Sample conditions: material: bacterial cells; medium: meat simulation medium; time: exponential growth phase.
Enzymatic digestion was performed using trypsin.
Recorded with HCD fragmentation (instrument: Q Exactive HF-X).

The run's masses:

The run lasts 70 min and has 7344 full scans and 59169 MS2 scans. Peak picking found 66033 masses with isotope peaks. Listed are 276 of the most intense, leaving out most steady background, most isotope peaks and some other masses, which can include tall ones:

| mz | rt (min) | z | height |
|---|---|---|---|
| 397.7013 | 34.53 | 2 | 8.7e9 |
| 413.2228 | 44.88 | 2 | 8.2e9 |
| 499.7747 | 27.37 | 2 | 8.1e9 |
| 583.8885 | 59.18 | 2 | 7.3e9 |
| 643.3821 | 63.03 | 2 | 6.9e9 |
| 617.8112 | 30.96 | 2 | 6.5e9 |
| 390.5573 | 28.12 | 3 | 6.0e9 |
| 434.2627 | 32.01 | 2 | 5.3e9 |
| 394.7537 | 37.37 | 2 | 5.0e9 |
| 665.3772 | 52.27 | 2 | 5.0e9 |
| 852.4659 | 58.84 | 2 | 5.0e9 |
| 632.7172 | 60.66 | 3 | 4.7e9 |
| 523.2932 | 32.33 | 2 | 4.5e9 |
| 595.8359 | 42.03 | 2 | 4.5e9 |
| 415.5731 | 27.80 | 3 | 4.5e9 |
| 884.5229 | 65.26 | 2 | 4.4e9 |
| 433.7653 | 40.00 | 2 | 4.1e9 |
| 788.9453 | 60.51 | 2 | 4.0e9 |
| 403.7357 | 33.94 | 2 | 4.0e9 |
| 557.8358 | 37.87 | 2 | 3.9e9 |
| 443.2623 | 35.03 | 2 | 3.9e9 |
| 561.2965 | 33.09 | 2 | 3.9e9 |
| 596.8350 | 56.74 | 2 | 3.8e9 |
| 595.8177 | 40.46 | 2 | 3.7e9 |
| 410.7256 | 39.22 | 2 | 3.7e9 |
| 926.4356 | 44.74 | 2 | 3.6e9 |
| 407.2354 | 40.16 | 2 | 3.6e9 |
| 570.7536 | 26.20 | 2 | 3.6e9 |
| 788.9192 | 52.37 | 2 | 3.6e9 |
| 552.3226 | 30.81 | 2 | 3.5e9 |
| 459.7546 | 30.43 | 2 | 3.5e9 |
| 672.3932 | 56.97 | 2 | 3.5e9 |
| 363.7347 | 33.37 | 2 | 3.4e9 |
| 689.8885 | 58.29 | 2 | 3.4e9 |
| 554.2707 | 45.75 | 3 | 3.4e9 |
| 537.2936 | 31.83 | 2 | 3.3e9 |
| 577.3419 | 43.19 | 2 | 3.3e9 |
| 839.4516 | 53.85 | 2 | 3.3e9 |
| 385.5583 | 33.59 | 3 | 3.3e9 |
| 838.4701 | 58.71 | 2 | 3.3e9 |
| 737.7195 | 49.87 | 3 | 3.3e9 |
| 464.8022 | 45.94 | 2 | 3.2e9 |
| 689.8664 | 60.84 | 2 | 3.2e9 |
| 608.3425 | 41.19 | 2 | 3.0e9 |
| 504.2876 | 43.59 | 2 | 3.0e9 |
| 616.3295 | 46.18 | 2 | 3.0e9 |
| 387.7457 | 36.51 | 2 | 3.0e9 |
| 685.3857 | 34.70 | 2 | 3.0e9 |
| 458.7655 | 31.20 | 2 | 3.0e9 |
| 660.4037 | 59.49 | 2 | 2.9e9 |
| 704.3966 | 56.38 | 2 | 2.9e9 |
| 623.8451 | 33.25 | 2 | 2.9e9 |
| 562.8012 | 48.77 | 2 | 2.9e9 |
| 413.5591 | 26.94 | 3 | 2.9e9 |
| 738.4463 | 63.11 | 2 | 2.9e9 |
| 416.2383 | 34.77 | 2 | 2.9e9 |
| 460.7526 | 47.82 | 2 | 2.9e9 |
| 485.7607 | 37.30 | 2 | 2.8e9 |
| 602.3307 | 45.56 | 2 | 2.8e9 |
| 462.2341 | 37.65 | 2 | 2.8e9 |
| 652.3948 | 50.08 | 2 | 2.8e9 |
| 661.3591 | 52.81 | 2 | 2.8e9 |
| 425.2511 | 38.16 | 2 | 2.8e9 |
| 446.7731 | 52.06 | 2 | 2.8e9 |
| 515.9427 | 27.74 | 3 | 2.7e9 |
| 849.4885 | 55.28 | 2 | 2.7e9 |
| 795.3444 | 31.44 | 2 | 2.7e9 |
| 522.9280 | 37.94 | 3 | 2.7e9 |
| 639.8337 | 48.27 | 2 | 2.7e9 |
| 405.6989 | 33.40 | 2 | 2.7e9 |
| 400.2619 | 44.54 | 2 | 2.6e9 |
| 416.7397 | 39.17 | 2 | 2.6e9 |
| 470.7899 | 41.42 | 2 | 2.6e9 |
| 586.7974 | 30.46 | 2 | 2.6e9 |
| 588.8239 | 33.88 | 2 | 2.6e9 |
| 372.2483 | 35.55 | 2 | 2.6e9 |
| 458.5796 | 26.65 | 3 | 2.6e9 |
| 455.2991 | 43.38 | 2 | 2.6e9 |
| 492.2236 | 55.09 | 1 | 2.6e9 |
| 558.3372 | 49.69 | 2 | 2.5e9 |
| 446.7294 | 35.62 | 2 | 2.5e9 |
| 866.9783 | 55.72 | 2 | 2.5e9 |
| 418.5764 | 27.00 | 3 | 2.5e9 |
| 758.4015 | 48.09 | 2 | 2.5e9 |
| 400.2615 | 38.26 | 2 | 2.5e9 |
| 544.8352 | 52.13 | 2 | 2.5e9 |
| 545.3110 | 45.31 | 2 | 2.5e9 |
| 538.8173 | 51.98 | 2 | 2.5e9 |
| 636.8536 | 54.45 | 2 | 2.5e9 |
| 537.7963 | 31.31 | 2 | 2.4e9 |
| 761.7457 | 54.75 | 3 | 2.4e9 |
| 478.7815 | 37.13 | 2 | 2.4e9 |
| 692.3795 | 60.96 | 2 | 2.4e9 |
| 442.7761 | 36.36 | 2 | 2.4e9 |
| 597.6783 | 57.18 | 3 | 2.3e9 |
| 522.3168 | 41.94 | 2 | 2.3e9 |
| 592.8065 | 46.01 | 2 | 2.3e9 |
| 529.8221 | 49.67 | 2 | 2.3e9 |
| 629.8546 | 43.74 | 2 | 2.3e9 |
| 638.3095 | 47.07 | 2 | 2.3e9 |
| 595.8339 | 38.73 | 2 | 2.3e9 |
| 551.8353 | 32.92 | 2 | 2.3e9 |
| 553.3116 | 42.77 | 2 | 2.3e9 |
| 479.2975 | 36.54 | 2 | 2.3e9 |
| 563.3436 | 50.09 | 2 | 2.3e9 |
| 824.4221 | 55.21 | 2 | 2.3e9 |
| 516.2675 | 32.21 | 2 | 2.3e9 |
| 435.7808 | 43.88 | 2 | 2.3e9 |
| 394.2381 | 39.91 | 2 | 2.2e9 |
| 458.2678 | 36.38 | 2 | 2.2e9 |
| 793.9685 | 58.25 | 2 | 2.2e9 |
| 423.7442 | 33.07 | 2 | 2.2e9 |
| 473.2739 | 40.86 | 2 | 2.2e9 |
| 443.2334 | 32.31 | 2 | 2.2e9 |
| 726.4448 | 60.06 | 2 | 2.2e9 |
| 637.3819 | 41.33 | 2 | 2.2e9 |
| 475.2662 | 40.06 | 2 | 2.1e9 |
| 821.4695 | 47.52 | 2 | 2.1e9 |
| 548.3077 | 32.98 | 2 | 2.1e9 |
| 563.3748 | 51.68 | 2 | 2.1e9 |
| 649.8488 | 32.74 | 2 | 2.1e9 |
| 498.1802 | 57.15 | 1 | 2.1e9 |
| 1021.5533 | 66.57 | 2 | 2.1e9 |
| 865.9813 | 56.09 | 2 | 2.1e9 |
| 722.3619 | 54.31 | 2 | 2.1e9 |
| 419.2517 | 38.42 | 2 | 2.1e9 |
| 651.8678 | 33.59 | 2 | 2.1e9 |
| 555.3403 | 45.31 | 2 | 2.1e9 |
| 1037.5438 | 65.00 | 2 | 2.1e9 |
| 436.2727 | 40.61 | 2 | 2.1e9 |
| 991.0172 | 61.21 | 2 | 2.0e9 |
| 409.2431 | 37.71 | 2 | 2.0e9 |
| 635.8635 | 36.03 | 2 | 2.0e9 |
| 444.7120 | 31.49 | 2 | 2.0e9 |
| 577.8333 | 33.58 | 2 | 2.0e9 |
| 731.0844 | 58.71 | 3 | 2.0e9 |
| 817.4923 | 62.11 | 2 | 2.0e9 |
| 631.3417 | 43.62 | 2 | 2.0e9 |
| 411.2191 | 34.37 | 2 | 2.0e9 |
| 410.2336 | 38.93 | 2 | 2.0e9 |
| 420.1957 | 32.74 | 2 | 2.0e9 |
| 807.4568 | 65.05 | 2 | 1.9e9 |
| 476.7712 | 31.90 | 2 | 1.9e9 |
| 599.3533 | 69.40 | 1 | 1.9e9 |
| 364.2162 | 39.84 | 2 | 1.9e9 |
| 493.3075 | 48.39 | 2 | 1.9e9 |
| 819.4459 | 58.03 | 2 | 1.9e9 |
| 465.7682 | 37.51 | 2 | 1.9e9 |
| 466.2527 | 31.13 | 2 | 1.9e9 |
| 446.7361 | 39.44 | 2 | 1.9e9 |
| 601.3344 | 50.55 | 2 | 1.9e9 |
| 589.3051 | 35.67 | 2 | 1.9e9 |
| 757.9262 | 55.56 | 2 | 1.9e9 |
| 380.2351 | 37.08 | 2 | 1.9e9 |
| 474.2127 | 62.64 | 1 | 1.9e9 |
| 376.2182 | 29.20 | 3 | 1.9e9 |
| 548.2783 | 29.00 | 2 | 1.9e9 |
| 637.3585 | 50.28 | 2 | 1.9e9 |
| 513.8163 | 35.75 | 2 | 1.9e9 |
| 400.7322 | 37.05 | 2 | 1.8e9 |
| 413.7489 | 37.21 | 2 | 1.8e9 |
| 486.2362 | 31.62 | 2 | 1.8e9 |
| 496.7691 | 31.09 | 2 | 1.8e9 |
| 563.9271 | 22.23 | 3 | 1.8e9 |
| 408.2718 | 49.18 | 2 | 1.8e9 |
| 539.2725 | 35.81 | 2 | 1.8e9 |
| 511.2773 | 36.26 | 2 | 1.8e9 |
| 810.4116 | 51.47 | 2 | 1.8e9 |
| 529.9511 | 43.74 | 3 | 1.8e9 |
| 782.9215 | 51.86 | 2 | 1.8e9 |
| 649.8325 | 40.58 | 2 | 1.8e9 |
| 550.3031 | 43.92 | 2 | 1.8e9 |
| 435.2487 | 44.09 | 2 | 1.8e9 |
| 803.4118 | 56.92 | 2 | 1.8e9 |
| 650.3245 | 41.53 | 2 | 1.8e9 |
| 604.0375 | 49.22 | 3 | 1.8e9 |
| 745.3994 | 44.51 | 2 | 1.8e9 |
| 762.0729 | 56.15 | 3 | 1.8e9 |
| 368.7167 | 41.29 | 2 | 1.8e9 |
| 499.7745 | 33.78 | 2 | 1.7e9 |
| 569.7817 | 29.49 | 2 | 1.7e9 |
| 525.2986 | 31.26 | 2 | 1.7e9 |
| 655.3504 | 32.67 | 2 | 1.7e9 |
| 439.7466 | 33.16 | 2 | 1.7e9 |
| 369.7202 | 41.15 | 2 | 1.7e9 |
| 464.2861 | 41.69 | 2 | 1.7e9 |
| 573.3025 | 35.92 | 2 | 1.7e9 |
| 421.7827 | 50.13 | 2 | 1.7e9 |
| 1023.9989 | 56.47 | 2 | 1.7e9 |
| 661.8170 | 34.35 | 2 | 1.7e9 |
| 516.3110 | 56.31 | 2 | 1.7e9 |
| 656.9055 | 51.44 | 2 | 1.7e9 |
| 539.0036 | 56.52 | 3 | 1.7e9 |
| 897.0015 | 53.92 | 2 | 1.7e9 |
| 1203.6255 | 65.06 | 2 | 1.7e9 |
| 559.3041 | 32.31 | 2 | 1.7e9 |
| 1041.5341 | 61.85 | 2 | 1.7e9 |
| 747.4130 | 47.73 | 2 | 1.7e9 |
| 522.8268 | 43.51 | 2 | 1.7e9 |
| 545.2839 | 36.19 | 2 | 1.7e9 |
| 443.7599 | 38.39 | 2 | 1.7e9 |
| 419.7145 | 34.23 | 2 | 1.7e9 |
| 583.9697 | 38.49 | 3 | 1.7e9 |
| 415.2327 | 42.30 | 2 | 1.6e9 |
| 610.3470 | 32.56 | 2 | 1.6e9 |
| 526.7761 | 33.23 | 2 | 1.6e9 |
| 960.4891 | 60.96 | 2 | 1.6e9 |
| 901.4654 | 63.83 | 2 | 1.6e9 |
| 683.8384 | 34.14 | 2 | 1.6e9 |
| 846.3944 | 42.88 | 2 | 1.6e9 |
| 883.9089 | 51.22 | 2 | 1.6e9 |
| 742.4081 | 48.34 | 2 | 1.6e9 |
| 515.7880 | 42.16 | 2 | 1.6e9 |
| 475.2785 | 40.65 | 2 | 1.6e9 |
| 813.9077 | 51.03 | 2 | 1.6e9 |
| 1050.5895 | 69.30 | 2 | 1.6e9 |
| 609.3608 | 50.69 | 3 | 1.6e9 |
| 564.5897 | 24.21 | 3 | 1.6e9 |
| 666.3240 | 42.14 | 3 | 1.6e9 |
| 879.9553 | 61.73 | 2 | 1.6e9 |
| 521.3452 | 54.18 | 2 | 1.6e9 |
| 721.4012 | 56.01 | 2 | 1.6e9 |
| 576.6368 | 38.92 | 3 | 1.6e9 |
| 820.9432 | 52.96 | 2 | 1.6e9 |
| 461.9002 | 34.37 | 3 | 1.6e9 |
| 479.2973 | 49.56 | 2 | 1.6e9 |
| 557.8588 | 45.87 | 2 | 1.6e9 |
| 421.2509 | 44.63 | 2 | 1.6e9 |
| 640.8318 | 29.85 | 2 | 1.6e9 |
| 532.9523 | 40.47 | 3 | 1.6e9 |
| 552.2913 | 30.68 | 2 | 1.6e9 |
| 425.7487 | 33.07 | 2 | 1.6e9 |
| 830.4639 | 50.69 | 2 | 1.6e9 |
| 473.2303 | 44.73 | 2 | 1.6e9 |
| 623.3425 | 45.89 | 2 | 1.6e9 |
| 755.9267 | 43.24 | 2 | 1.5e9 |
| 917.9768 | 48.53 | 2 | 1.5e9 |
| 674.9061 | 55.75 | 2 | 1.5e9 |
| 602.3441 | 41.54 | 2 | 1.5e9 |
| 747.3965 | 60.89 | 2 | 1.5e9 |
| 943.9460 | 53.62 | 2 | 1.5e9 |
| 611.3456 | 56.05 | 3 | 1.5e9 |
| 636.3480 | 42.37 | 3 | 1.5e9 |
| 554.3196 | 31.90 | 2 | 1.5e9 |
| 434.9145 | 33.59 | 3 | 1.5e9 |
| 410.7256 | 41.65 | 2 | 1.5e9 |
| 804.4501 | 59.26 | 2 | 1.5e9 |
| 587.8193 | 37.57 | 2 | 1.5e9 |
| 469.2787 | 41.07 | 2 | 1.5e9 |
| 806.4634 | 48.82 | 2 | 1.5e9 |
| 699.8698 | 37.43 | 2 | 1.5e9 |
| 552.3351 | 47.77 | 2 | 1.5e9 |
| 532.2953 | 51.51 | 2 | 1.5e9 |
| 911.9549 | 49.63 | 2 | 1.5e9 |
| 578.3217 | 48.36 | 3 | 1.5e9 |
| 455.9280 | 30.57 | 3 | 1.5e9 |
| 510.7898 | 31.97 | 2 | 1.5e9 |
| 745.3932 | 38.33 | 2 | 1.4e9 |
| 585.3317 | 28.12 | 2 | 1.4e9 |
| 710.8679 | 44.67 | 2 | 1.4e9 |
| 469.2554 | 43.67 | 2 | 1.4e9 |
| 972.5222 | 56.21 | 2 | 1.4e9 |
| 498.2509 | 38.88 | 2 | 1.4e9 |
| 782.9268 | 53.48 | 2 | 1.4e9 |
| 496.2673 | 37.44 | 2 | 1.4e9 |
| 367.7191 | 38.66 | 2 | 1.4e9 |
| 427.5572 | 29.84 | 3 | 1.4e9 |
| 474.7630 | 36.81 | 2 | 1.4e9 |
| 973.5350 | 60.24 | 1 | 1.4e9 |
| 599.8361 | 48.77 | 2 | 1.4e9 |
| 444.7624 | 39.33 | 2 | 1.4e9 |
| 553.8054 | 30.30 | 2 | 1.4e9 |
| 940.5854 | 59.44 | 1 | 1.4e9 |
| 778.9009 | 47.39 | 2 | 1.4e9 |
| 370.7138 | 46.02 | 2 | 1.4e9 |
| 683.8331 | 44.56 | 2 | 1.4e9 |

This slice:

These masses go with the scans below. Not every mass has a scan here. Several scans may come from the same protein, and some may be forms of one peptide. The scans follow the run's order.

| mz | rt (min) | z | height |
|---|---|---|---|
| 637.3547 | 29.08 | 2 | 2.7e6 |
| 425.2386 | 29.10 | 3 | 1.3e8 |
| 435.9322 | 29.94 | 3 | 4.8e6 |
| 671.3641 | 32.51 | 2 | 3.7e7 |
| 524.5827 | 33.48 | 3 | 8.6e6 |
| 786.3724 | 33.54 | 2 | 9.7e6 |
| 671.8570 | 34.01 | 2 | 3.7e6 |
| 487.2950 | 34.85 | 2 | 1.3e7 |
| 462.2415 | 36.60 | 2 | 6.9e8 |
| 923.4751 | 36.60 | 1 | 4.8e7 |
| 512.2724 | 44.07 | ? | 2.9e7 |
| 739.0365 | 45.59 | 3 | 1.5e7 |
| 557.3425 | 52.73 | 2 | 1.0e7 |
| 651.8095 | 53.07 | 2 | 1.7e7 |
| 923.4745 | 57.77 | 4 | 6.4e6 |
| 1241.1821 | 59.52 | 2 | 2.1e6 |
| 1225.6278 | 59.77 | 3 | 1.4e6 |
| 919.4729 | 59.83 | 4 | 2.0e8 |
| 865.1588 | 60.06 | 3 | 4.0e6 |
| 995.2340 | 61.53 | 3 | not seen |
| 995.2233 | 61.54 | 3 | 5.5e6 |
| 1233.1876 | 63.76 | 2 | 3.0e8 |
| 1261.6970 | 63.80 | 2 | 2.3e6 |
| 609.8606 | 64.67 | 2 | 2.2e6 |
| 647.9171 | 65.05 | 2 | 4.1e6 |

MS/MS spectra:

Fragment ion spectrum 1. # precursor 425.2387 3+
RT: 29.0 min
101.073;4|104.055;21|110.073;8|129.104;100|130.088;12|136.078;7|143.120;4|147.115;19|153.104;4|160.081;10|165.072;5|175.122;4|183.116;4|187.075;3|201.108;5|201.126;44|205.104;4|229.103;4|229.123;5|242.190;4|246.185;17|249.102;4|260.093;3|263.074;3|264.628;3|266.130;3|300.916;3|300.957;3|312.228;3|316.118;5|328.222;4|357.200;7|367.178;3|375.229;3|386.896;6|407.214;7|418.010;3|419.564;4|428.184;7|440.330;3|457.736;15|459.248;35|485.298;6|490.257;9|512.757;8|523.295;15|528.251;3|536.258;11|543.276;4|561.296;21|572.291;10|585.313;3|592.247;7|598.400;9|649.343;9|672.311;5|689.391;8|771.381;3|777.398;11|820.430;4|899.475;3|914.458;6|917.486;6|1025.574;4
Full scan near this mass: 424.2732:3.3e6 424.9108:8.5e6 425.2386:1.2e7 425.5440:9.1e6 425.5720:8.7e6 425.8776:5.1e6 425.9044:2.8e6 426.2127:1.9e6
Interpretation: DLKPMKADEVK 99%
Matched peaks:
immonium M 104.055
y1-H2O 129.104
y1-NH3 130.088
y1 147.115
internal AD 187.075
internal PM-CO 201.108
a2 201.126
internal PM 229.103
b2 229.123
internal LK 242.190
y2 246.185
internal ADE 316.118
internal KPM 357.200
y3 375.229
y10+++ 386.896
precursor-NH3+++ 419.564
y8++ 459.248
internal KPMK 485.298
y4 490.257
y9++ 523.295
y5-H2O 543.276
y5 561.296
b5 585.313
internal PMKADE 672.311
y6 689.391
y7 820.430
b8 899.475
y8 917.486

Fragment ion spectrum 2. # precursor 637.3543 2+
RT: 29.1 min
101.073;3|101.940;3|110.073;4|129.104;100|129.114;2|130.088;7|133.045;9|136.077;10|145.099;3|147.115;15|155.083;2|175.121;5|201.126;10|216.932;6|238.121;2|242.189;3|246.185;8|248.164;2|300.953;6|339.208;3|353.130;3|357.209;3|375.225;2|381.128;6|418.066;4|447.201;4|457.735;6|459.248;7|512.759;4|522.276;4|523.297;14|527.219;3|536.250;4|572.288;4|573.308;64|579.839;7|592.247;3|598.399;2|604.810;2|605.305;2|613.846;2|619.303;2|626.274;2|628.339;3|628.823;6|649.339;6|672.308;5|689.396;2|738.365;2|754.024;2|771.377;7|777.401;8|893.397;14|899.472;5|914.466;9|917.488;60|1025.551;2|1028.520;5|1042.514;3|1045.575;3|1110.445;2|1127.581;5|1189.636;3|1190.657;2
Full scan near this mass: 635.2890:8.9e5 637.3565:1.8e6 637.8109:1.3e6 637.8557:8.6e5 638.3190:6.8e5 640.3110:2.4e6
The same neutral mass as scan 1, at another charge and at about the same time. Shared peaks include scan 1's b8, y1, y2, y3, y6, y8, y8++ and y9++.
Interpretation: DLKPMKADEVK 99%
Matched peaks:
y1-H2O 129.104
y1-NH3 130.088
y1 147.115
a2 201.126
y2 246.185
b3-H2O 339.208
b3 357.209
y3 375.225
y8++ 459.248
y9++ 523.297
y10++ 579.839
precursor-H2O++ 628.339
precursor-NH3++ 628.823
internal PMKADE 672.308
y6 689.396
b8 899.472
y8 917.488
b9 1028.520
y9 1045.575
b10 1127.581

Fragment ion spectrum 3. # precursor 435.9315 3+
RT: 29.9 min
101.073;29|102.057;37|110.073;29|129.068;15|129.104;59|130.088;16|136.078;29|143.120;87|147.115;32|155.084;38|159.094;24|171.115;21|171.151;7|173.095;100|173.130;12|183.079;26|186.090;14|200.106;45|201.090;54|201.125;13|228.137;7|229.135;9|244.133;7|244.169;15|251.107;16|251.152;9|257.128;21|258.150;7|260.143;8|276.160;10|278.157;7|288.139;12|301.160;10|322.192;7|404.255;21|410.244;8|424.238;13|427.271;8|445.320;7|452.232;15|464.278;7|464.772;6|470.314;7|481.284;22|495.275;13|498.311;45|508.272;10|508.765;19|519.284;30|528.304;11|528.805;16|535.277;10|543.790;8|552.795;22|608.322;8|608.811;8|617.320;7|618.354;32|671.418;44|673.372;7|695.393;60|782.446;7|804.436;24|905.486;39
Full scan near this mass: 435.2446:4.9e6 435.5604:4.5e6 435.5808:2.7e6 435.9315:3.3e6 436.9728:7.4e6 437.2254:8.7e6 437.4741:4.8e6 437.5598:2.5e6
Interpretation: KIANAISINHPK 99%
Matched peaks:
immonium H 110.073
y1-H2O 129.104
y1-NH3 130.088
y1 147.115
y2 244.169
b4-NH3 410.244
b4 427.271
a5 470.314
b5-NH3 481.284
y4 495.275
b5 498.311
y6 695.393
Probable co-eluting peptide: AEAQTWVDKEK (3+, m/z 435.56): b2 201.090, y2 276.160, y3 404.255, y4 519.284, y5 618.354, y6 804.436, y7 905.486

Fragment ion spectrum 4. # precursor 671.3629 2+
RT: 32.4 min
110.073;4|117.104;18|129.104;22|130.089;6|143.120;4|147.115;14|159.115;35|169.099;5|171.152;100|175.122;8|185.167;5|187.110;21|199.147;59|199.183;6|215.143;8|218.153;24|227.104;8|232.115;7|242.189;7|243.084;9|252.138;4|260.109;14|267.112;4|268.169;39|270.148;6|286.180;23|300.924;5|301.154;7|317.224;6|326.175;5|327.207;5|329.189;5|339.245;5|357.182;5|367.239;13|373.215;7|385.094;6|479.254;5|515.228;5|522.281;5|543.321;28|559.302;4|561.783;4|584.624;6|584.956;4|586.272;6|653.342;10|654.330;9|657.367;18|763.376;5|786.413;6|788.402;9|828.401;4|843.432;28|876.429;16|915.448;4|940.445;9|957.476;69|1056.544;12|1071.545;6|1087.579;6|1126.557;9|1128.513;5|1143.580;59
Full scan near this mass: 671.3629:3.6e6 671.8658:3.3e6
Interpretation: VVSVNGENPEVAK 99%
Matched peaks:
y1-H2O 129.104
y1-NH3 130.089
y1 147.115
internal VS-CO 159.115
internal VS-H2O 169.099
a2 171.152
internal VS 187.110
b2 199.147
y2 218.153
internal PE 227.104
b3-H2O 268.169
b3 286.180
internal SVN 301.154
y3 317.224
internal PEV 326.175
y6++ 329.189
b4-H2O 367.239
y5 543.321
y6 657.367
y7 786.413
y8 843.432
y9-NH3 940.445
y9 957.476
y10 1056.544
y11-NH3 1126.557
y11 1143.580

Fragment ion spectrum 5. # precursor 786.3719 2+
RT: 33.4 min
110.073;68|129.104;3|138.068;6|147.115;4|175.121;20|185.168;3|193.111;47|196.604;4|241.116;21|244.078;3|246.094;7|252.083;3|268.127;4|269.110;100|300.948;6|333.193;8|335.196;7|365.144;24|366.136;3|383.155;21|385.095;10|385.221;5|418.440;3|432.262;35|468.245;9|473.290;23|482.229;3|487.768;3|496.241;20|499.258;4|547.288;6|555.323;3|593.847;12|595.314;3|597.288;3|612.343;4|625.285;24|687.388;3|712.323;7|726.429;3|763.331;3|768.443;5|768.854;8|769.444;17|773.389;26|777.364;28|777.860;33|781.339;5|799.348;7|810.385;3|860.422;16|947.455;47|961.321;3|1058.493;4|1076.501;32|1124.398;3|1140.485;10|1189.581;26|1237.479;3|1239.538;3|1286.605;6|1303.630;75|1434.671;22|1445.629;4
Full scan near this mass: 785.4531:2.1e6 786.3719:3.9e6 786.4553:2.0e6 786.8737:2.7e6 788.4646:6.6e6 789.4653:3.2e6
Interpretation: HMNLESSPEDVSAR 99%
Matched peaks:
immonium H 110.073
y1 175.121
a2 241.116
internal MN 246.094
b2 269.110
y3 333.193
b3-H2O 365.144
b3 383.155
y4 432.262
a4 468.245
b4 496.241
y5 547.288
a5 597.288
b5 625.285
b6 712.323
y7 773.389
precursor-H2O++ 777.364
precursor-NH3++ 777.860
b7-H2O 781.339
b7 799.348
y8 860.422
y9 947.455
y10-H2O 1058.493
y10 1076.501
b10 1140.485
y11 1189.581
b11 1239.538
y12-NH3 1286.605
y12 1303.630
y13 1434.671

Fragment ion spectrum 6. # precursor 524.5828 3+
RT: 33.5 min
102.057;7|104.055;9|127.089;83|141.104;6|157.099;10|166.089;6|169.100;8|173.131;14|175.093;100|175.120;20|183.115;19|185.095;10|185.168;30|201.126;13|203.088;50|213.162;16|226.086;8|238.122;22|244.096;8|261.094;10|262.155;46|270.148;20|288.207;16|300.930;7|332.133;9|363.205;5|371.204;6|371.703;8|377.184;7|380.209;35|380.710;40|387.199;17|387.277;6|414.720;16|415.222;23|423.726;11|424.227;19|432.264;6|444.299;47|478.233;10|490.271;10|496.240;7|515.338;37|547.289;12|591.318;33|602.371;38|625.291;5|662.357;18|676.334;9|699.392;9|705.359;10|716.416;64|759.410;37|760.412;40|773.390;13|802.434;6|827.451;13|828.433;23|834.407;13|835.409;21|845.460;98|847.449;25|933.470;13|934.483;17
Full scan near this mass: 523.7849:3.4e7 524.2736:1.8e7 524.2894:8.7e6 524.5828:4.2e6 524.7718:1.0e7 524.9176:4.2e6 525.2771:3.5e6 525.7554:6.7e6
Same neutral mass as scan 5, at another charge and at about the same time. Shared peaks include that scan's b4, b5, y1, y4, y5 and y7.
Interpretation: HMNLESSPEDVSAR 90%
Matched peaks:
immonium E 102.057
immonium M 104.055
y1 175.120
y7++ 387.199
y4 432.264
b4-H2O 478.233
b4 496.240
y5 547.289
b5 625.291
y6 676.334
y7 773.390
Probable co-eluting peptide: AMENSAGVLR (2+, m/z 524.27): b2 203.088, y2 288.207, b3 332.133, y3 387.277, y4 444.299, y5 515.338, y6 602.371, y7 716.416, y8 845.460

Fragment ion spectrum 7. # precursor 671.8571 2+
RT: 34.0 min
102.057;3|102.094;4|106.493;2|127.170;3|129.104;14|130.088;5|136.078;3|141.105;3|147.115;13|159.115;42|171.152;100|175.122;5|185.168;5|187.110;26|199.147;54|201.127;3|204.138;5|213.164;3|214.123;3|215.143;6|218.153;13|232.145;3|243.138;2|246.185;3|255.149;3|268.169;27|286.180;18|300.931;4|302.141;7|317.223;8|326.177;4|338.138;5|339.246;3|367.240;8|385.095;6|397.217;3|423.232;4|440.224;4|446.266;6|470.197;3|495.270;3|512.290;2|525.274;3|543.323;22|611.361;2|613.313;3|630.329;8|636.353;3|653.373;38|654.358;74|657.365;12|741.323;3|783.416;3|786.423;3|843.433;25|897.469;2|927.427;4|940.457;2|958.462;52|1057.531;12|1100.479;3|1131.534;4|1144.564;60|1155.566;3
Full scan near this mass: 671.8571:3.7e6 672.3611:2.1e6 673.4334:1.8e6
Compared with scan 4, the neutral mass is about 0.99 Da heavier. The peaks in common include scan 4's b2, b3, y1, y2, y3, y5, y6 and y8. Moved by the same mass: scan 4's y9 to 958.462, y10 to 1057.531, y11 to 1144.564.
Interpretation: VVSVN[Deamidated]GENPEVAK 99%
Matched peaks:
immonium E 102.057
y1-H2O 129.104
y1-NH3 130.088
y1 147.115
internal VS-CO 159.115
a2 171.152
internal VS 187.110
b2 199.147
y2-NH3 201.127
y2 218.153
b3-H2O 268.169
b3 286.180
internal SVN[Deamidated] 302.141
y3 317.223
internal PEV 326.177
b4-H2O 367.240
internal PEVA 397.217
y4 446.266
internal ENPE 470.197
y5 543.323
y12-H2O++ 613.313
y6 657.365
y8 843.433
y9-H2O 940.457
y9 958.462
y10 1057.531
y11 1144.564

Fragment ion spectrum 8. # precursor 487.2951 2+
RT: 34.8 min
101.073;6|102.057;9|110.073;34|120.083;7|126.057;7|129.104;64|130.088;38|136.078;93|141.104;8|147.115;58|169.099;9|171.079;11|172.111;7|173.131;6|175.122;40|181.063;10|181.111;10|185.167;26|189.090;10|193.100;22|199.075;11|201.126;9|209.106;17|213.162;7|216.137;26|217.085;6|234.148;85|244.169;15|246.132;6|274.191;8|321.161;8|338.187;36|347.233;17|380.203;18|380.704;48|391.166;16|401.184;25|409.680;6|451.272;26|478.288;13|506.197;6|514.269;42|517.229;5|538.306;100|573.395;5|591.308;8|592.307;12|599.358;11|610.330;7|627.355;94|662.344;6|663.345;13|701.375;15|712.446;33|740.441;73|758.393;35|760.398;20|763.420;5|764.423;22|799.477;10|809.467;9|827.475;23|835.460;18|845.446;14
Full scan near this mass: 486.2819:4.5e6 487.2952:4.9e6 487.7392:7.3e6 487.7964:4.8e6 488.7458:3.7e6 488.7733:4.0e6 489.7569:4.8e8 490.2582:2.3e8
Interpretation: REDLLLSK 99%
Matched peaks:
immonium E 102.057
y1-H2O 129.104
y1-NH3 130.088
y1 147.115
y2-H2O 216.137
y2 234.148
y3 347.233
b3 401.184
precursor-H2O++ 478.288
b4 514.269
a5 599.358
b5-NH3 610.330
b5 627.355
a6 712.446
b6 740.441
a7 799.477
b7-H2O 809.467
b7 827.475
Probable co-eluting peptide: ESGYSIYR (2+, m/z 487.74): y1 175.122, b2 217.085, y2 338.187, y3 451.272, y4 538.306, y5 701.375, y6 758.393

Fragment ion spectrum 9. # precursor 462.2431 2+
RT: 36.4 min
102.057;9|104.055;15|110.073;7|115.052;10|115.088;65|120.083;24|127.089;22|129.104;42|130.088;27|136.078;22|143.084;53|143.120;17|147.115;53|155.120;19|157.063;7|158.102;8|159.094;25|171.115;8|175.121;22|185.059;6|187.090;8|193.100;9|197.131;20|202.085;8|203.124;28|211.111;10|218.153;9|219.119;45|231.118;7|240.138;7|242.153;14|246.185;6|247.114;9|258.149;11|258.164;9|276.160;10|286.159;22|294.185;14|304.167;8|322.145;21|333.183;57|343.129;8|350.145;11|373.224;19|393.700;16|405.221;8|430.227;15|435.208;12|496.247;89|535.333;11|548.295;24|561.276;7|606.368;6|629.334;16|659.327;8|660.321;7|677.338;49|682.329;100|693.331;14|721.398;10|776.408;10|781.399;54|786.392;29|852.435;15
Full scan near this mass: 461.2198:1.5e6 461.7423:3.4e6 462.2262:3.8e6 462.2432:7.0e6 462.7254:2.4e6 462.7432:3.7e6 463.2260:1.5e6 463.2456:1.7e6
Interpretation: AAVWYGEK 99%
Matched peaks:
immonium E 102.057
a2 115.088
y1-H2O 129.104
y1-NH3 130.088
immonium Y 136.078
b2 143.084
internal AV-CO 143.120
y1 147.115
immonium W 159.094
internal AV 171.115
b3 242.153
y2-H2O 258.149
internal VW-CO 258.164
y2 276.160
internal VW 286.159
y3 333.183
y4 496.247
y5 682.329
y6 781.399
y7 852.435

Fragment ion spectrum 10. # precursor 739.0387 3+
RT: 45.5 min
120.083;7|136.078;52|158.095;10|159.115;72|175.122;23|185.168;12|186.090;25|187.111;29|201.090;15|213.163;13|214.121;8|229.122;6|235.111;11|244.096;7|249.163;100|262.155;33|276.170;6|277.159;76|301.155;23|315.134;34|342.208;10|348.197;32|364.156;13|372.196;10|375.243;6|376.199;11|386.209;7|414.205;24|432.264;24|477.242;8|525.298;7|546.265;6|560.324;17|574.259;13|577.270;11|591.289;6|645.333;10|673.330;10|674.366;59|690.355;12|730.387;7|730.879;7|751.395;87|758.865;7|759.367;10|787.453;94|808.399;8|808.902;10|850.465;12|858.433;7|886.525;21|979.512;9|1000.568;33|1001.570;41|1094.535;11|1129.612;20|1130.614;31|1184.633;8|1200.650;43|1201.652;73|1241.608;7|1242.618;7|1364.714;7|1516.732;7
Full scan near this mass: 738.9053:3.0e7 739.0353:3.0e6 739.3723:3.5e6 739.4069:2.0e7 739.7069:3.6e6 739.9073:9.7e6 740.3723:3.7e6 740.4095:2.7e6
Interpretation: SVNAEVVSSTFDEVPENHVR 99%
Matched peaks:
immonium F 120.083
y1-NH3 158.095
a2 159.115
y1 175.122
b2 187.111
b3 301.155
internal NAE 315.134
internal TFD 364.156
b4 372.196
y6++ 376.199
internal VNAE 414.205
y4 525.298
y6 751.395
y13++ 758.865
y13++ isotope 759.367
y14++ 808.399
y14++ isotope 808.902
y7 850.465
y8 979.512
y9 1094.535
y10 1241.608
y10 isotope 1242.618
y13 1516.732
Probable co-eluting peptide: IYAENVLNQGISR (2+, m/z 738.91): y2 262.155, b2 277.159, b3 348.197, y3 375.243, y4 432.264, b4 477.242, y5 560.324, b5 591.289, y6 674.366, b6 690.355, y7 787.453, y8 886.525, y9 1000.568, y10 1129.612, y11 1200.650

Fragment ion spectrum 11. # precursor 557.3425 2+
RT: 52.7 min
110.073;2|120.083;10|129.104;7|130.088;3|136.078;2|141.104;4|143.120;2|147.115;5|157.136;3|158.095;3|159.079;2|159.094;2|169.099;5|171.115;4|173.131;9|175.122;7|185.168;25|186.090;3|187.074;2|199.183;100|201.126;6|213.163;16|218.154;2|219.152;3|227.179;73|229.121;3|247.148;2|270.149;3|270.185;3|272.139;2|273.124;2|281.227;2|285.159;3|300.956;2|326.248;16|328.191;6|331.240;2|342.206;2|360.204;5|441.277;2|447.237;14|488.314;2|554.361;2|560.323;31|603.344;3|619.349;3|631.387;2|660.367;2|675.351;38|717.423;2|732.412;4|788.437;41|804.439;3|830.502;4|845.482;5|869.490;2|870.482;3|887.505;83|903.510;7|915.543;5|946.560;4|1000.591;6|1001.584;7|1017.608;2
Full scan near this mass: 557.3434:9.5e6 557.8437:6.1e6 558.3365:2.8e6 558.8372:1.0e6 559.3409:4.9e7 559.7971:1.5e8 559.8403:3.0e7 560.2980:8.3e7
Interpretation: IIVLDLSANR 99%
Matched peaks:
y1-NH3 158.095
internal SA 159.079
internal LS-CO 173.131
y1 175.122
internal IV-CO 185.168
internal AN 186.090
a2 199.183
internal LS 201.126
internal IV 213.163
b2 227.179
internal LD 229.121
y2-NH3 272.139
internal SAN 273.124
b3 326.248
internal VLD 328.191
internal LDL 342.206
y3 360.204
internal IVLD 441.277
y4 447.237
b5 554.361
y5 560.323
y6 675.351
y7 788.437
y8-H2O 869.490
y8-NH3 870.482
y8 887.505
y9 1000.591

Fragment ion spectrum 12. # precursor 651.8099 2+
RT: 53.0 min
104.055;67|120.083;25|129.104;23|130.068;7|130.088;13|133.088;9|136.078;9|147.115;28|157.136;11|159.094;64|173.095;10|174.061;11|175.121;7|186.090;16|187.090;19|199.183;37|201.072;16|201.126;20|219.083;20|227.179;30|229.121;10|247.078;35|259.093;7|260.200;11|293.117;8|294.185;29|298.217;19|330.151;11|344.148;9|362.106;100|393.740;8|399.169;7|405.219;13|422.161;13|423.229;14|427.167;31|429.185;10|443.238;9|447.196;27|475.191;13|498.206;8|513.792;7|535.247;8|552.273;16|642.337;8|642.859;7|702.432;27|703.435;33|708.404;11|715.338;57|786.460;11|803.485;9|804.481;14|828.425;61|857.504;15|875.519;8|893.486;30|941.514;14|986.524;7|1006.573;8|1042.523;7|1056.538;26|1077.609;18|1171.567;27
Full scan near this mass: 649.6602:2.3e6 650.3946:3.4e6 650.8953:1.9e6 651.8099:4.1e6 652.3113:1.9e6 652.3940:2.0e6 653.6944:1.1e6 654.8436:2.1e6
Interpretation: MDDIIYEEFK 99%
Matched peaks:
immonium M 104.055
immonium F 120.083
y1-H2O 129.104
y1-NH3 130.088
immonium Y 136.078
y1 147.115
internal II-CO 199.183
internal DI-CO 201.126
a2 219.083
internal II 227.179
internal DI 229.121
b2 247.078
internal EE 259.093
internal YE 293.117
y2 294.185
internal DDI 344.148
b3 362.106
y3-H2O 405.219
internal YEE 422.161
y3 423.229
a4 447.196
b4 475.191
y4-NH3 535.247
y4 552.273
y5 715.338
y6 828.425
y7 941.514
y8 1056.538
y9 1171.567

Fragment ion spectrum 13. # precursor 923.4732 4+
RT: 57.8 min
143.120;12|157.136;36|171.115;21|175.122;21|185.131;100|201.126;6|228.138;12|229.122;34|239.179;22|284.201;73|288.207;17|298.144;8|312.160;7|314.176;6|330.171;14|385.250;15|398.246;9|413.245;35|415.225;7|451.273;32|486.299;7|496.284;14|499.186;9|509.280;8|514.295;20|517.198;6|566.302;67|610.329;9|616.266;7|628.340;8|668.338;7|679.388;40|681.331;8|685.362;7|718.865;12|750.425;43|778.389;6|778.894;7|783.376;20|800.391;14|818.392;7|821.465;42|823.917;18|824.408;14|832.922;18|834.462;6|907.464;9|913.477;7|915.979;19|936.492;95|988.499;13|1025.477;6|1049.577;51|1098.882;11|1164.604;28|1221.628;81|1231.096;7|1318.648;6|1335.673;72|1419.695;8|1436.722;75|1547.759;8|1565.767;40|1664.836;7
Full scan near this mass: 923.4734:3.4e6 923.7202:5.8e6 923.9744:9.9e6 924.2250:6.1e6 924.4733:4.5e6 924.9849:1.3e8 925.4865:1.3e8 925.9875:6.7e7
Interpretation: unassigned

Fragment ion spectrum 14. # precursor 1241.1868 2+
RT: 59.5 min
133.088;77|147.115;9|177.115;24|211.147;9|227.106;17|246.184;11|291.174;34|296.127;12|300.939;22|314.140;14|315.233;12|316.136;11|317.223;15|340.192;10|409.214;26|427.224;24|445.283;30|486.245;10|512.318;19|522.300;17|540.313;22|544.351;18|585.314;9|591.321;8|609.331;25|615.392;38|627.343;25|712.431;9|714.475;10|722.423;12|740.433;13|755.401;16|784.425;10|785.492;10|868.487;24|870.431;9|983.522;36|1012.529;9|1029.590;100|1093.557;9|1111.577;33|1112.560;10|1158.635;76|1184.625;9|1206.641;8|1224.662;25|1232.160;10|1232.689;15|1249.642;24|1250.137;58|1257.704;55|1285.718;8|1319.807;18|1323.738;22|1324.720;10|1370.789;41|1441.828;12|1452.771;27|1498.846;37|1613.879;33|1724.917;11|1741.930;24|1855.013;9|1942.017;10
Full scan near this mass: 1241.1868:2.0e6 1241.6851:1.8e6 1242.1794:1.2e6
Interpretation: LPESLSLQDGALVEPM[Oxidation]AVAVQAVK 99%
Matched peaks:
y1 147.115
b2 211.147
internal PE 227.106
y2 246.184
internal PES-H2O 296.127
internal PES 314.140
internal PM[Oxidation]A 316.136
y3 317.223
b3 340.192
b4-H2O 409.214
b4 427.224
y4 445.283
internal PM[Oxidation]AVA 486.245
a5 512.318
b5-H2O 522.300
b5 540.313
y5 544.351
internal PM[Oxidation]AVAV 585.314
b6-H2O 609.331
y6 615.392
b6 627.343
a7 712.431
b7-H2O 722.423
b7 740.433
y8 785.492
b8 868.487
b9 983.522
y10 1029.590
b11-H2O 1093.557
b11 1111.577
y11 1158.635
b12-H2O 1206.641
b12 1224.662
y12 1257.704
b13 1323.738
y13 1370.789
y14 1441.828
b14 1452.771
y15 1498.846
y16 1613.879
y17-NH3 1724.917
y17 1741.930
y18 1855.013

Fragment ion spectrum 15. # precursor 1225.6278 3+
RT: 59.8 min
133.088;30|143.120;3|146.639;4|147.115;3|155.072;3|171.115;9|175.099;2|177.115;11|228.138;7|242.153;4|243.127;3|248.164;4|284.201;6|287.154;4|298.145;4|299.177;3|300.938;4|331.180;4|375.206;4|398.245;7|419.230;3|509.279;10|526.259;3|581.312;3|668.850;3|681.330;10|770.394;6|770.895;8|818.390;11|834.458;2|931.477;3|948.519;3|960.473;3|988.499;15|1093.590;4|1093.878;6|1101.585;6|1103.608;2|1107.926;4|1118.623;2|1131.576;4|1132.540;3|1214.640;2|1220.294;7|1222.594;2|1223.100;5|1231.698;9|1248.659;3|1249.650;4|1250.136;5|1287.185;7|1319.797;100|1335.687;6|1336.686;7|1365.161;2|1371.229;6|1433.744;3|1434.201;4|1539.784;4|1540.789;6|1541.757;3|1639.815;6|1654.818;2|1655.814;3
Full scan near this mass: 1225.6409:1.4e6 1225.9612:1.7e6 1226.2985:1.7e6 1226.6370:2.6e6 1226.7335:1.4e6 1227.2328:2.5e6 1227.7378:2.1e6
Interpretation: VAINPTLTHGNLPEALDTYDGFSFIGLHGDGGFTK 90%
Matched peaks:
a2 143.120
y1 147.115
b2 171.115
y2 248.164
b3 284.201
internal PEA 298.145
internal AIN 299.177
b4 398.245
y5 509.279
internal PEALD 526.259
y7 681.330
y15++ 770.394
y15++ isotope 770.895
y8 818.390
y9 931.477
y10 988.499
y11 1101.585
y23++ 1222.594
y23++ isotope 1223.100
b12 1231.698
y12 1248.659
y13 1335.687
y13 isotope 1336.686
y15 1539.784
y15 isotope 1540.789
y16 1654.818
y16 isotope 1655.814

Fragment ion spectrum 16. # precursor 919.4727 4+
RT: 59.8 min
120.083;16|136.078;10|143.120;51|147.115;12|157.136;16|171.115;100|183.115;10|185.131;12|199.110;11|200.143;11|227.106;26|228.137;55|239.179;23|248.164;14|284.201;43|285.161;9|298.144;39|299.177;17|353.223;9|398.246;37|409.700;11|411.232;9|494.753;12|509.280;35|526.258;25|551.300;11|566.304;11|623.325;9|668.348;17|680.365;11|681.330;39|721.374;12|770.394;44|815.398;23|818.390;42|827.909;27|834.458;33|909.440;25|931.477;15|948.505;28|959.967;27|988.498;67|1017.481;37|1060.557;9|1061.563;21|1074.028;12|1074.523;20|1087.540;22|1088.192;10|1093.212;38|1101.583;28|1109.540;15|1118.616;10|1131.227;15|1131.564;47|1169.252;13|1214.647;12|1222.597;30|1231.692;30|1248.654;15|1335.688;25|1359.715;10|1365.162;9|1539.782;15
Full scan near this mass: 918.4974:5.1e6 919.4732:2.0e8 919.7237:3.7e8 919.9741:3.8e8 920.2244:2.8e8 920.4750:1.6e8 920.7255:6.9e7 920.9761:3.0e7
Same neutral mass as scan 15, at another charge and at about the same time. The peaks in common include that scan's y9, y10, y11, y12, y13, y15, y15++ and y23++.
Interpretation: VAINPTLTHGNLPEALDTYDGFSFIGLHGDGGFTK 99%
Matched peaks:
immonium F 120.083
immonium Y 136.078
a2 143.120
y1 147.115
internal AI-CO 157.136
b2 171.115
internal AI 185.131
internal PT 199.110
internal IN-CO 200.143
internal PE 227.106
internal IN 228.137
y2 248.164
b3 284.201
internal GNL 285.161
internal PEA 298.144
internal AIN 299.177
b4 398.246
y8++ 409.700
internal LPEA 411.232
y10++ 494.753
y5 509.280
internal PEALD 526.258
y11++ 551.300
y13++ 668.348
y7 681.330
y15++ 770.394
y23+++ 815.398
y8 818.390
y16++ 827.909
y17++ 909.440
y9 931.477
y18++ 959.967
y10 988.498
y19++ 1017.481
y20++ 1074.028
y20++ isotope 1074.523
y31+++ 1093.212
y11 1101.583
y21++ 1109.540
b11 1118.616
y32+++ 1131.227
y32+++ isotope 1131.564
y23++ 1222.597
b12 1231.692
y12 1248.654
y13 1335.688
y15 1539.782

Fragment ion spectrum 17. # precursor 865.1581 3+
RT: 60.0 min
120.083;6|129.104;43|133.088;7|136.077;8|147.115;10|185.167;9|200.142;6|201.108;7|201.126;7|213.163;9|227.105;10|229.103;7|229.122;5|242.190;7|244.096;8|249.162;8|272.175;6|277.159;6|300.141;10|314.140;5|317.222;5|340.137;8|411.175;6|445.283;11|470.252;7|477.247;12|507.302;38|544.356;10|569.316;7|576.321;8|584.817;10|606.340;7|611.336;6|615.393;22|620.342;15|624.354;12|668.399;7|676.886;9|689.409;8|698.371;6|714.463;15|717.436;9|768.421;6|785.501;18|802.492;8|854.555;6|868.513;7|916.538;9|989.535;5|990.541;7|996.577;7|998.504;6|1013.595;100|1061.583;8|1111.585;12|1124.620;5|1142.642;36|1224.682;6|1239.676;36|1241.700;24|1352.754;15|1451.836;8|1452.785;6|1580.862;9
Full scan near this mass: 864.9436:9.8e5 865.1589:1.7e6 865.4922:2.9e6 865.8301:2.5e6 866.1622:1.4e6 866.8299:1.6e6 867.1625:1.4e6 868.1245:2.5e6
Relative to scan 14, this peptide measures about 112.09 Da heavier. Shared peaks include that scan's y1, y3, y4, y5, y6 and y8.
Interpretation: KLPESLSLQDGALVEPMAVAVQAVK 99%
Matched peaks:
y1-H2O 129.104
y1 147.115
internal LV-CO 185.167
internal PM-CO 201.108
internal SL 201.126
internal LV 213.163
internal PE 227.105
internal PM 229.103
internal VE 229.122
b2 242.190
internal QD 244.096
internal PMA 300.141
internal PES 314.140
y3 317.222
y4 445.283
internal PMAVA 470.252
y10++ 507.302
y5 544.356
internal PMAVAV 569.316
b11++ 584.817
b12-H2O++ 611.336
y6 615.393
b12++ 620.342
b6 668.399
b13++ 676.886
y7 714.463
y8 785.501
b8 868.513
y9 916.538
b9 996.577
y10 1013.595
y11-H2O 1124.620
y11 1142.642
y12-NH3 1224.682
b12 1239.676
y12 1241.700
b13 1352.754
b14 1451.836
b15 1580.862

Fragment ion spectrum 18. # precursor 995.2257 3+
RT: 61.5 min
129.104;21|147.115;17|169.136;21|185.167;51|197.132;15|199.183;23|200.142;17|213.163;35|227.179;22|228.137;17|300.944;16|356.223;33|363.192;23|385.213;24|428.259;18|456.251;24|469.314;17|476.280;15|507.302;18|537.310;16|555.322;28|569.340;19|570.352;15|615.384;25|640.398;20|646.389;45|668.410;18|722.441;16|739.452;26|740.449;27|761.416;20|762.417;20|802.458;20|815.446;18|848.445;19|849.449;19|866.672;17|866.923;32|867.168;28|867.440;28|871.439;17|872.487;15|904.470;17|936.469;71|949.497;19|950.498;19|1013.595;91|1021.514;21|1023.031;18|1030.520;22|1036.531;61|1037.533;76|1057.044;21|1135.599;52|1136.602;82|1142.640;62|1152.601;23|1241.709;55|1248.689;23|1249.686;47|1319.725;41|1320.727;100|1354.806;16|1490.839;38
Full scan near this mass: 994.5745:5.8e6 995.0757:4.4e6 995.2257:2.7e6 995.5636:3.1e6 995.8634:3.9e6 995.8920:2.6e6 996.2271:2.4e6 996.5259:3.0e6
Against scan 17, the neutral mass is about 390.20 Da heavier. Shared peaks include scan 17's y1, y10, y10++, y11 and y12. Moved by the same mass, divided by the ion's charge: that scan's b12++ to 815.446 (b15++ here).
Interpretation: QVYKLPESLSLQDGALVEPMAVAVQAVK 90%
Matched peaks:
y1-H2O 129.104
y1 147.115
a2 200.142
b2 228.137
y4-NH3 428.259
y10++ 507.302
b15++ 815.446
y10 1013.595
b21++ 1135.599
y11 1142.640
y12 1241.709
y13 1354.806

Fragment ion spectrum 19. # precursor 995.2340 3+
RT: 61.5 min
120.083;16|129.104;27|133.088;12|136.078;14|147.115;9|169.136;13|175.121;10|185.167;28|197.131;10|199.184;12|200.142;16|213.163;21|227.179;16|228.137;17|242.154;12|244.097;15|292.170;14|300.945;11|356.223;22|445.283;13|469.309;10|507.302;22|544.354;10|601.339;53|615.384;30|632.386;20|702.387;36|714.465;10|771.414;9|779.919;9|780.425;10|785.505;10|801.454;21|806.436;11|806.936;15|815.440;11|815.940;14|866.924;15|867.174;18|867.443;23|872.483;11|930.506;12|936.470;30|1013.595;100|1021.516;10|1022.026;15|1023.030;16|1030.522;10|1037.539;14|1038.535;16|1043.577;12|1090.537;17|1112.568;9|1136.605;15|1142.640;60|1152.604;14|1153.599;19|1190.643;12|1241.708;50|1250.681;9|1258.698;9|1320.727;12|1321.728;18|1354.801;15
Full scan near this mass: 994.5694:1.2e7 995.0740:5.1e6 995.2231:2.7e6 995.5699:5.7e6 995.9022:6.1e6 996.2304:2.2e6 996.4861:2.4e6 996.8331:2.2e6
The same precursor as scan 18 and at about the same time. Shared peaks include scan 18's b2, b15++, y1, y10, y10++, y11, y12 and y13.
Interpretation: QVYKLPESLSLQDGALVEPMAVAVQAVK 90%
Matched peaks:
y1-H2O 129.104
immonium Y 136.078
y1 147.115
a2 200.142
b2 228.137
internal GAL 242.154
internal DGA 244.097
y4 445.283
y10++ 507.302
y5 544.354
y6 615.384
b5 632.386
y7 714.465
b14-NH3++ 771.414
b14++ 779.919
b14++ isotope 780.425
y8 785.505
b15-H2O++ 806.436
b15-H2O++ isotope 806.936
b15++ 815.440
b15++ isotope 815.940
y10 1013.595
y11 1142.640
y12 1241.708
y13 1354.801

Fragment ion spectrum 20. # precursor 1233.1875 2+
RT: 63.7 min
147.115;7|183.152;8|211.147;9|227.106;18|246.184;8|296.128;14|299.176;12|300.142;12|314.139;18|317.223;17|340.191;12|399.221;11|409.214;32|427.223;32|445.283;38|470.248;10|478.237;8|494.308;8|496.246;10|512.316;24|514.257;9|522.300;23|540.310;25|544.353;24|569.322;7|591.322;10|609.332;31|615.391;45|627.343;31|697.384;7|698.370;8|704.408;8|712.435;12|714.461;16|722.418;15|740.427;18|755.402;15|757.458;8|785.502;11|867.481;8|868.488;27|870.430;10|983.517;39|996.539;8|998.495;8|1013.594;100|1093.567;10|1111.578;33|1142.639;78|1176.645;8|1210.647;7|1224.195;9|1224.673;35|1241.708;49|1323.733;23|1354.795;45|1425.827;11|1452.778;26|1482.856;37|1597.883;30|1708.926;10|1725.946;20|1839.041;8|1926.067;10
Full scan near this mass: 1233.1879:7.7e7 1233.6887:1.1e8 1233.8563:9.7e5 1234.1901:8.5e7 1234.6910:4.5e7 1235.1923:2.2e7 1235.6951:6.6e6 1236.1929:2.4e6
Compared with scan 14, this peptide measures about 16.00 Da lighter. Shared peaks include scan 14's b14, y1, y2, y3, y4, y5, y6 and y8. Shifted by that mass: scan 14's y10 to 1013.594, y11 to 1142.639, y12 to 1241.708, y13 to 1354.795, y14 to 1425.827.
Interpretation: LPESLSLQDGALVEPMAVAVQAVK 99%
Matched peaks:
y1 147.115
a2 183.152
b2 211.147
internal PE 227.106
y2 246.184
internal PES-H2O 296.128
internal AVQ 299.176
internal PMA 300.142
internal PES 314.139
y3 317.223
b3 340.191
b4-H2O 409.214
b4 427.223
y4 445.283
internal PMAVA 470.248
a5 512.316
internal PESLS 514.257
b5-H2O 522.300
b5 540.310
y5 544.353
internal PMAVAV 569.322
b6-H2O 609.332
y6 615.391
b6 627.343
y14-H2O++ 704.408
a7 712.435
y7 714.461
b7-H2O 722.418
b7 740.427
y8 785.502
b8 868.488
b9 983.517
y10 1013.594
b11-H2O 1093.567
b11 1111.578
y11 1142.639
y23++ 1176.645
precursor-NH3++ 1224.673
y12 1241.708
b13 1323.733
y13 1354.795
y14 1425.827
b14 1452.778
y15 1482.856
y16 1597.883
y17-NH3 1708.926
y17 1725.946
y18 1839.041
y19 1926.067

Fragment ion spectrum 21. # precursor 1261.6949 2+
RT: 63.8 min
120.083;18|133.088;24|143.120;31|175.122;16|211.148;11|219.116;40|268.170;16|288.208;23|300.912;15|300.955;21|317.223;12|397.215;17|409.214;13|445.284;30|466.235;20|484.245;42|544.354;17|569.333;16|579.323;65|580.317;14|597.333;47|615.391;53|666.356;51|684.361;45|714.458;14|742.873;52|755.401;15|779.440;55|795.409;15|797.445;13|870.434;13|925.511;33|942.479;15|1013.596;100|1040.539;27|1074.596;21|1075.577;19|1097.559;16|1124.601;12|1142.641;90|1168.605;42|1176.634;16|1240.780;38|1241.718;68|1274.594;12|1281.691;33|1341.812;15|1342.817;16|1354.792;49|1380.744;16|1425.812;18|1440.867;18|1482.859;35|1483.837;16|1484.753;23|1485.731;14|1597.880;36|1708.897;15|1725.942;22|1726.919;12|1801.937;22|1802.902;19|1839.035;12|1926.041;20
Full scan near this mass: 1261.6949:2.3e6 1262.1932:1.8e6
Against scan 20, this peptide measures about 57.01 Da heavier. Shared peaks include that scan's y13, y14, y15, y16, y17, y18, y19 and y23++. Shifted by that mass: scan 20's b2 to 268.170, b3 to 397.215, b4 to 484.245, b5 to 597.333, b6 to 684.361.
Interpretation: [Carbamidomethyl]-LPESLSLQDGALVEPMAVAVQAVK 90%
Matched peaks:
a1 143.120
b2 268.170
y3 317.223
b3 397.215
y4 445.284
b4-H2O 466.235
b4 484.245
y5 544.354
a5 569.333
b5-H2O 579.323
b5 597.333
y6 615.391
b6-H2O 666.356
b6 684.361
y7 714.458
b7-H2O 779.440
b7 797.445
b8 925.511
y10 1013.596
b9 1040.539
b10 1097.559
y11 1142.641
b11 1168.605
y23++ 1176.634
y12 1241.718
b12 1281.691
y13 1354.792
b13 1380.744
y14 1425.812
y15 1482.859
y16 1597.880
y17-NH3 1708.897
y17 1725.942
y18 1839.035
y19 1926.041

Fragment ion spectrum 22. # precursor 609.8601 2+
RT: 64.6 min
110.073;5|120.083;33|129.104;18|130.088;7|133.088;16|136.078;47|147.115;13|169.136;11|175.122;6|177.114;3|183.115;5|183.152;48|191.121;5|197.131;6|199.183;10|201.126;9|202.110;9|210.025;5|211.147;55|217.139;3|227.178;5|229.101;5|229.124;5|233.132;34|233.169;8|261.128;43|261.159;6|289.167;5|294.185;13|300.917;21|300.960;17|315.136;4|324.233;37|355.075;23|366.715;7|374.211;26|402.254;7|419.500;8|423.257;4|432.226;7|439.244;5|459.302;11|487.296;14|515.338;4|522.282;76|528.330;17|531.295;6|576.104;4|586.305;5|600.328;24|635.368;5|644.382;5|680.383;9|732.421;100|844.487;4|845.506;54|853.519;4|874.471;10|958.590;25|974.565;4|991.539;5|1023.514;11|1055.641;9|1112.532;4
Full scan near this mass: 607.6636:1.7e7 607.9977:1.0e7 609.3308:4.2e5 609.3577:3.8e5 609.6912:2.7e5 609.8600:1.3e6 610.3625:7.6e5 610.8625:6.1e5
Interpretation: YPILPLPMFK 99%
Matched peaks:
immonium F 120.083
y1-H2O 129.104
y1-NH3 130.088
immonium Y 136.078
y1 147.115
internal PI-CO 183.152
internal IL-CO 199.183
internal PI 211.147
internal IL 227.178
a2 233.132
b2 261.128
y2 294.185
internal PIL 324.233
y6++ 366.715
b3 374.211
y7++ 423.257
internal PLPM 439.244
a4 459.302
b4 487.296
y4 522.282
y9++ 528.330
y5 635.368
y6 732.421
y7 845.506
y8 958.590
y9 1055.641

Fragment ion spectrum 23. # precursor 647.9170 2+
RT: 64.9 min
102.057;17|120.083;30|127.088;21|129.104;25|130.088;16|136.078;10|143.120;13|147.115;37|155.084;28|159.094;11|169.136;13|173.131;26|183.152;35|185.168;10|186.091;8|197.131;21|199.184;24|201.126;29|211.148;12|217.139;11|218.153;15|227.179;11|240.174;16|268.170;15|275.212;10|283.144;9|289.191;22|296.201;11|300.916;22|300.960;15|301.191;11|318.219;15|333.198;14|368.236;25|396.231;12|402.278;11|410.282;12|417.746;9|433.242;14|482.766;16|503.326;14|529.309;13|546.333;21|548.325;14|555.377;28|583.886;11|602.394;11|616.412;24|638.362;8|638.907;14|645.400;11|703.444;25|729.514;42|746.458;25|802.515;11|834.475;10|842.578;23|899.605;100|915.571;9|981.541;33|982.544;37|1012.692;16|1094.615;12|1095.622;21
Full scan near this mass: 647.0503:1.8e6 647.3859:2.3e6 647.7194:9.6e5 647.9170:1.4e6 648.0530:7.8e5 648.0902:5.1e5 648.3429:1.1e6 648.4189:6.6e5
Interpretation: GAGPIGLLTIIAAK 98%
Matched peaks:
y1-H2O 129.104
y1-NH3 130.088
y1 147.115
b3 186.091
y2-NH3 201.126
y2 218.153
internal GPI 268.170
b4 283.144
y3 289.191
a5 368.236
b5 396.231
y4 402.278
b7-H2O 548.325
y11++ 555.377
y12++ 583.886
y6 616.412
precursor-H2O++ 638.907
y8 842.578
y9 899.605
y10 1012.692

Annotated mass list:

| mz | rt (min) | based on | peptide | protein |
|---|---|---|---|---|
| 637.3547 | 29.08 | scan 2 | DLKPMKADEVK | bdhA |
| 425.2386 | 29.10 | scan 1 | DLKPMKADEVK | bdhA |
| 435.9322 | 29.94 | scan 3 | KIANAISINHPK | rho |
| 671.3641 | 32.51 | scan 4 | VVSVNGENPEVAK | rho |
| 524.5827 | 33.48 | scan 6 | HMNLESSPEDVSAR | rho |
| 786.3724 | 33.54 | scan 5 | HMNLESSPEDVSAR | rho |
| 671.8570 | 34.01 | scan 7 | VVSVN[Deamidated]GENPEVAK | rho |
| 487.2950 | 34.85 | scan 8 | REDLLLSK | rho |
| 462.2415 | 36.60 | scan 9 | AAVWYGEK | bdhA |
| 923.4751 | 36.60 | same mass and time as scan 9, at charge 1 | AAVWYGEK | bdhA |
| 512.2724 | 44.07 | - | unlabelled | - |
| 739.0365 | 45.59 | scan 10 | SVNAEVVSSTFDEVPENHVR | rho |
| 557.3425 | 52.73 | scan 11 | IIVLDLSANR | bdhA |
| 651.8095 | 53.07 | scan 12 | MDDIIYEEFK | rho |
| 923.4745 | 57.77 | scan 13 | unlabelled | - |
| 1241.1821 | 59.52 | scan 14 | LPESLSLQDGALVEPM[Oxidation]AVAVQAVK | bdhA |
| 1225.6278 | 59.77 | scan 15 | VAINPTLTHGNLPEALDTYDGFSFIGLHGDGGFTK | bdhA |
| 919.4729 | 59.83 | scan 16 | VAINPTLTHGNLPEALDTYDGFSFIGLHGDGGFTK | bdhA |
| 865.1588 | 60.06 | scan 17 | KLPESLSLQDGALVEPMAVAVQAVK | bdhA |
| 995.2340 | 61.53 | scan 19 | QVYKLPESLSLQDGALVEPMAVAVQAVK | bdhA |
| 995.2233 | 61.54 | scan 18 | QVYKLPESLSLQDGALVEPMAVAVQAVK | bdhA |
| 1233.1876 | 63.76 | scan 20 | LPESLSLQDGALVEPMAVAVQAVK | bdhA |
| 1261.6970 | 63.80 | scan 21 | [Carbamidomethyl]-LPESLSLQDGALVEPMAVAVQAVK | bdhA |
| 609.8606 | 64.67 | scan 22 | YPILPLPMFK | MFS transporter (A0A1D2LY88) |
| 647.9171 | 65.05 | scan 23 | GAGPIGLLTIIAAK | bdhA |

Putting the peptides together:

- Scans 1, 2, 9, 11, 14, 15, 16, 17, 18, 19, 20, 21 and 23: 8 peptides of Butanediol dehydrogenase (bdhA, A0A1D2L4Z9). These scans cover residues 3-10, 18-28, 92-126, 134-161, 175-188 and 195-204 of its 349 residues.
- Scans 3, 4, 5, 6, 7, 8, 10 and 12: 6 peptides of Transcription termination factor Rho (rho, A0A1D2K5V7). These scans cover residues 118-130, 146-159, 189-200, 221-240, 326-335 and 366-373 of its 424 residues.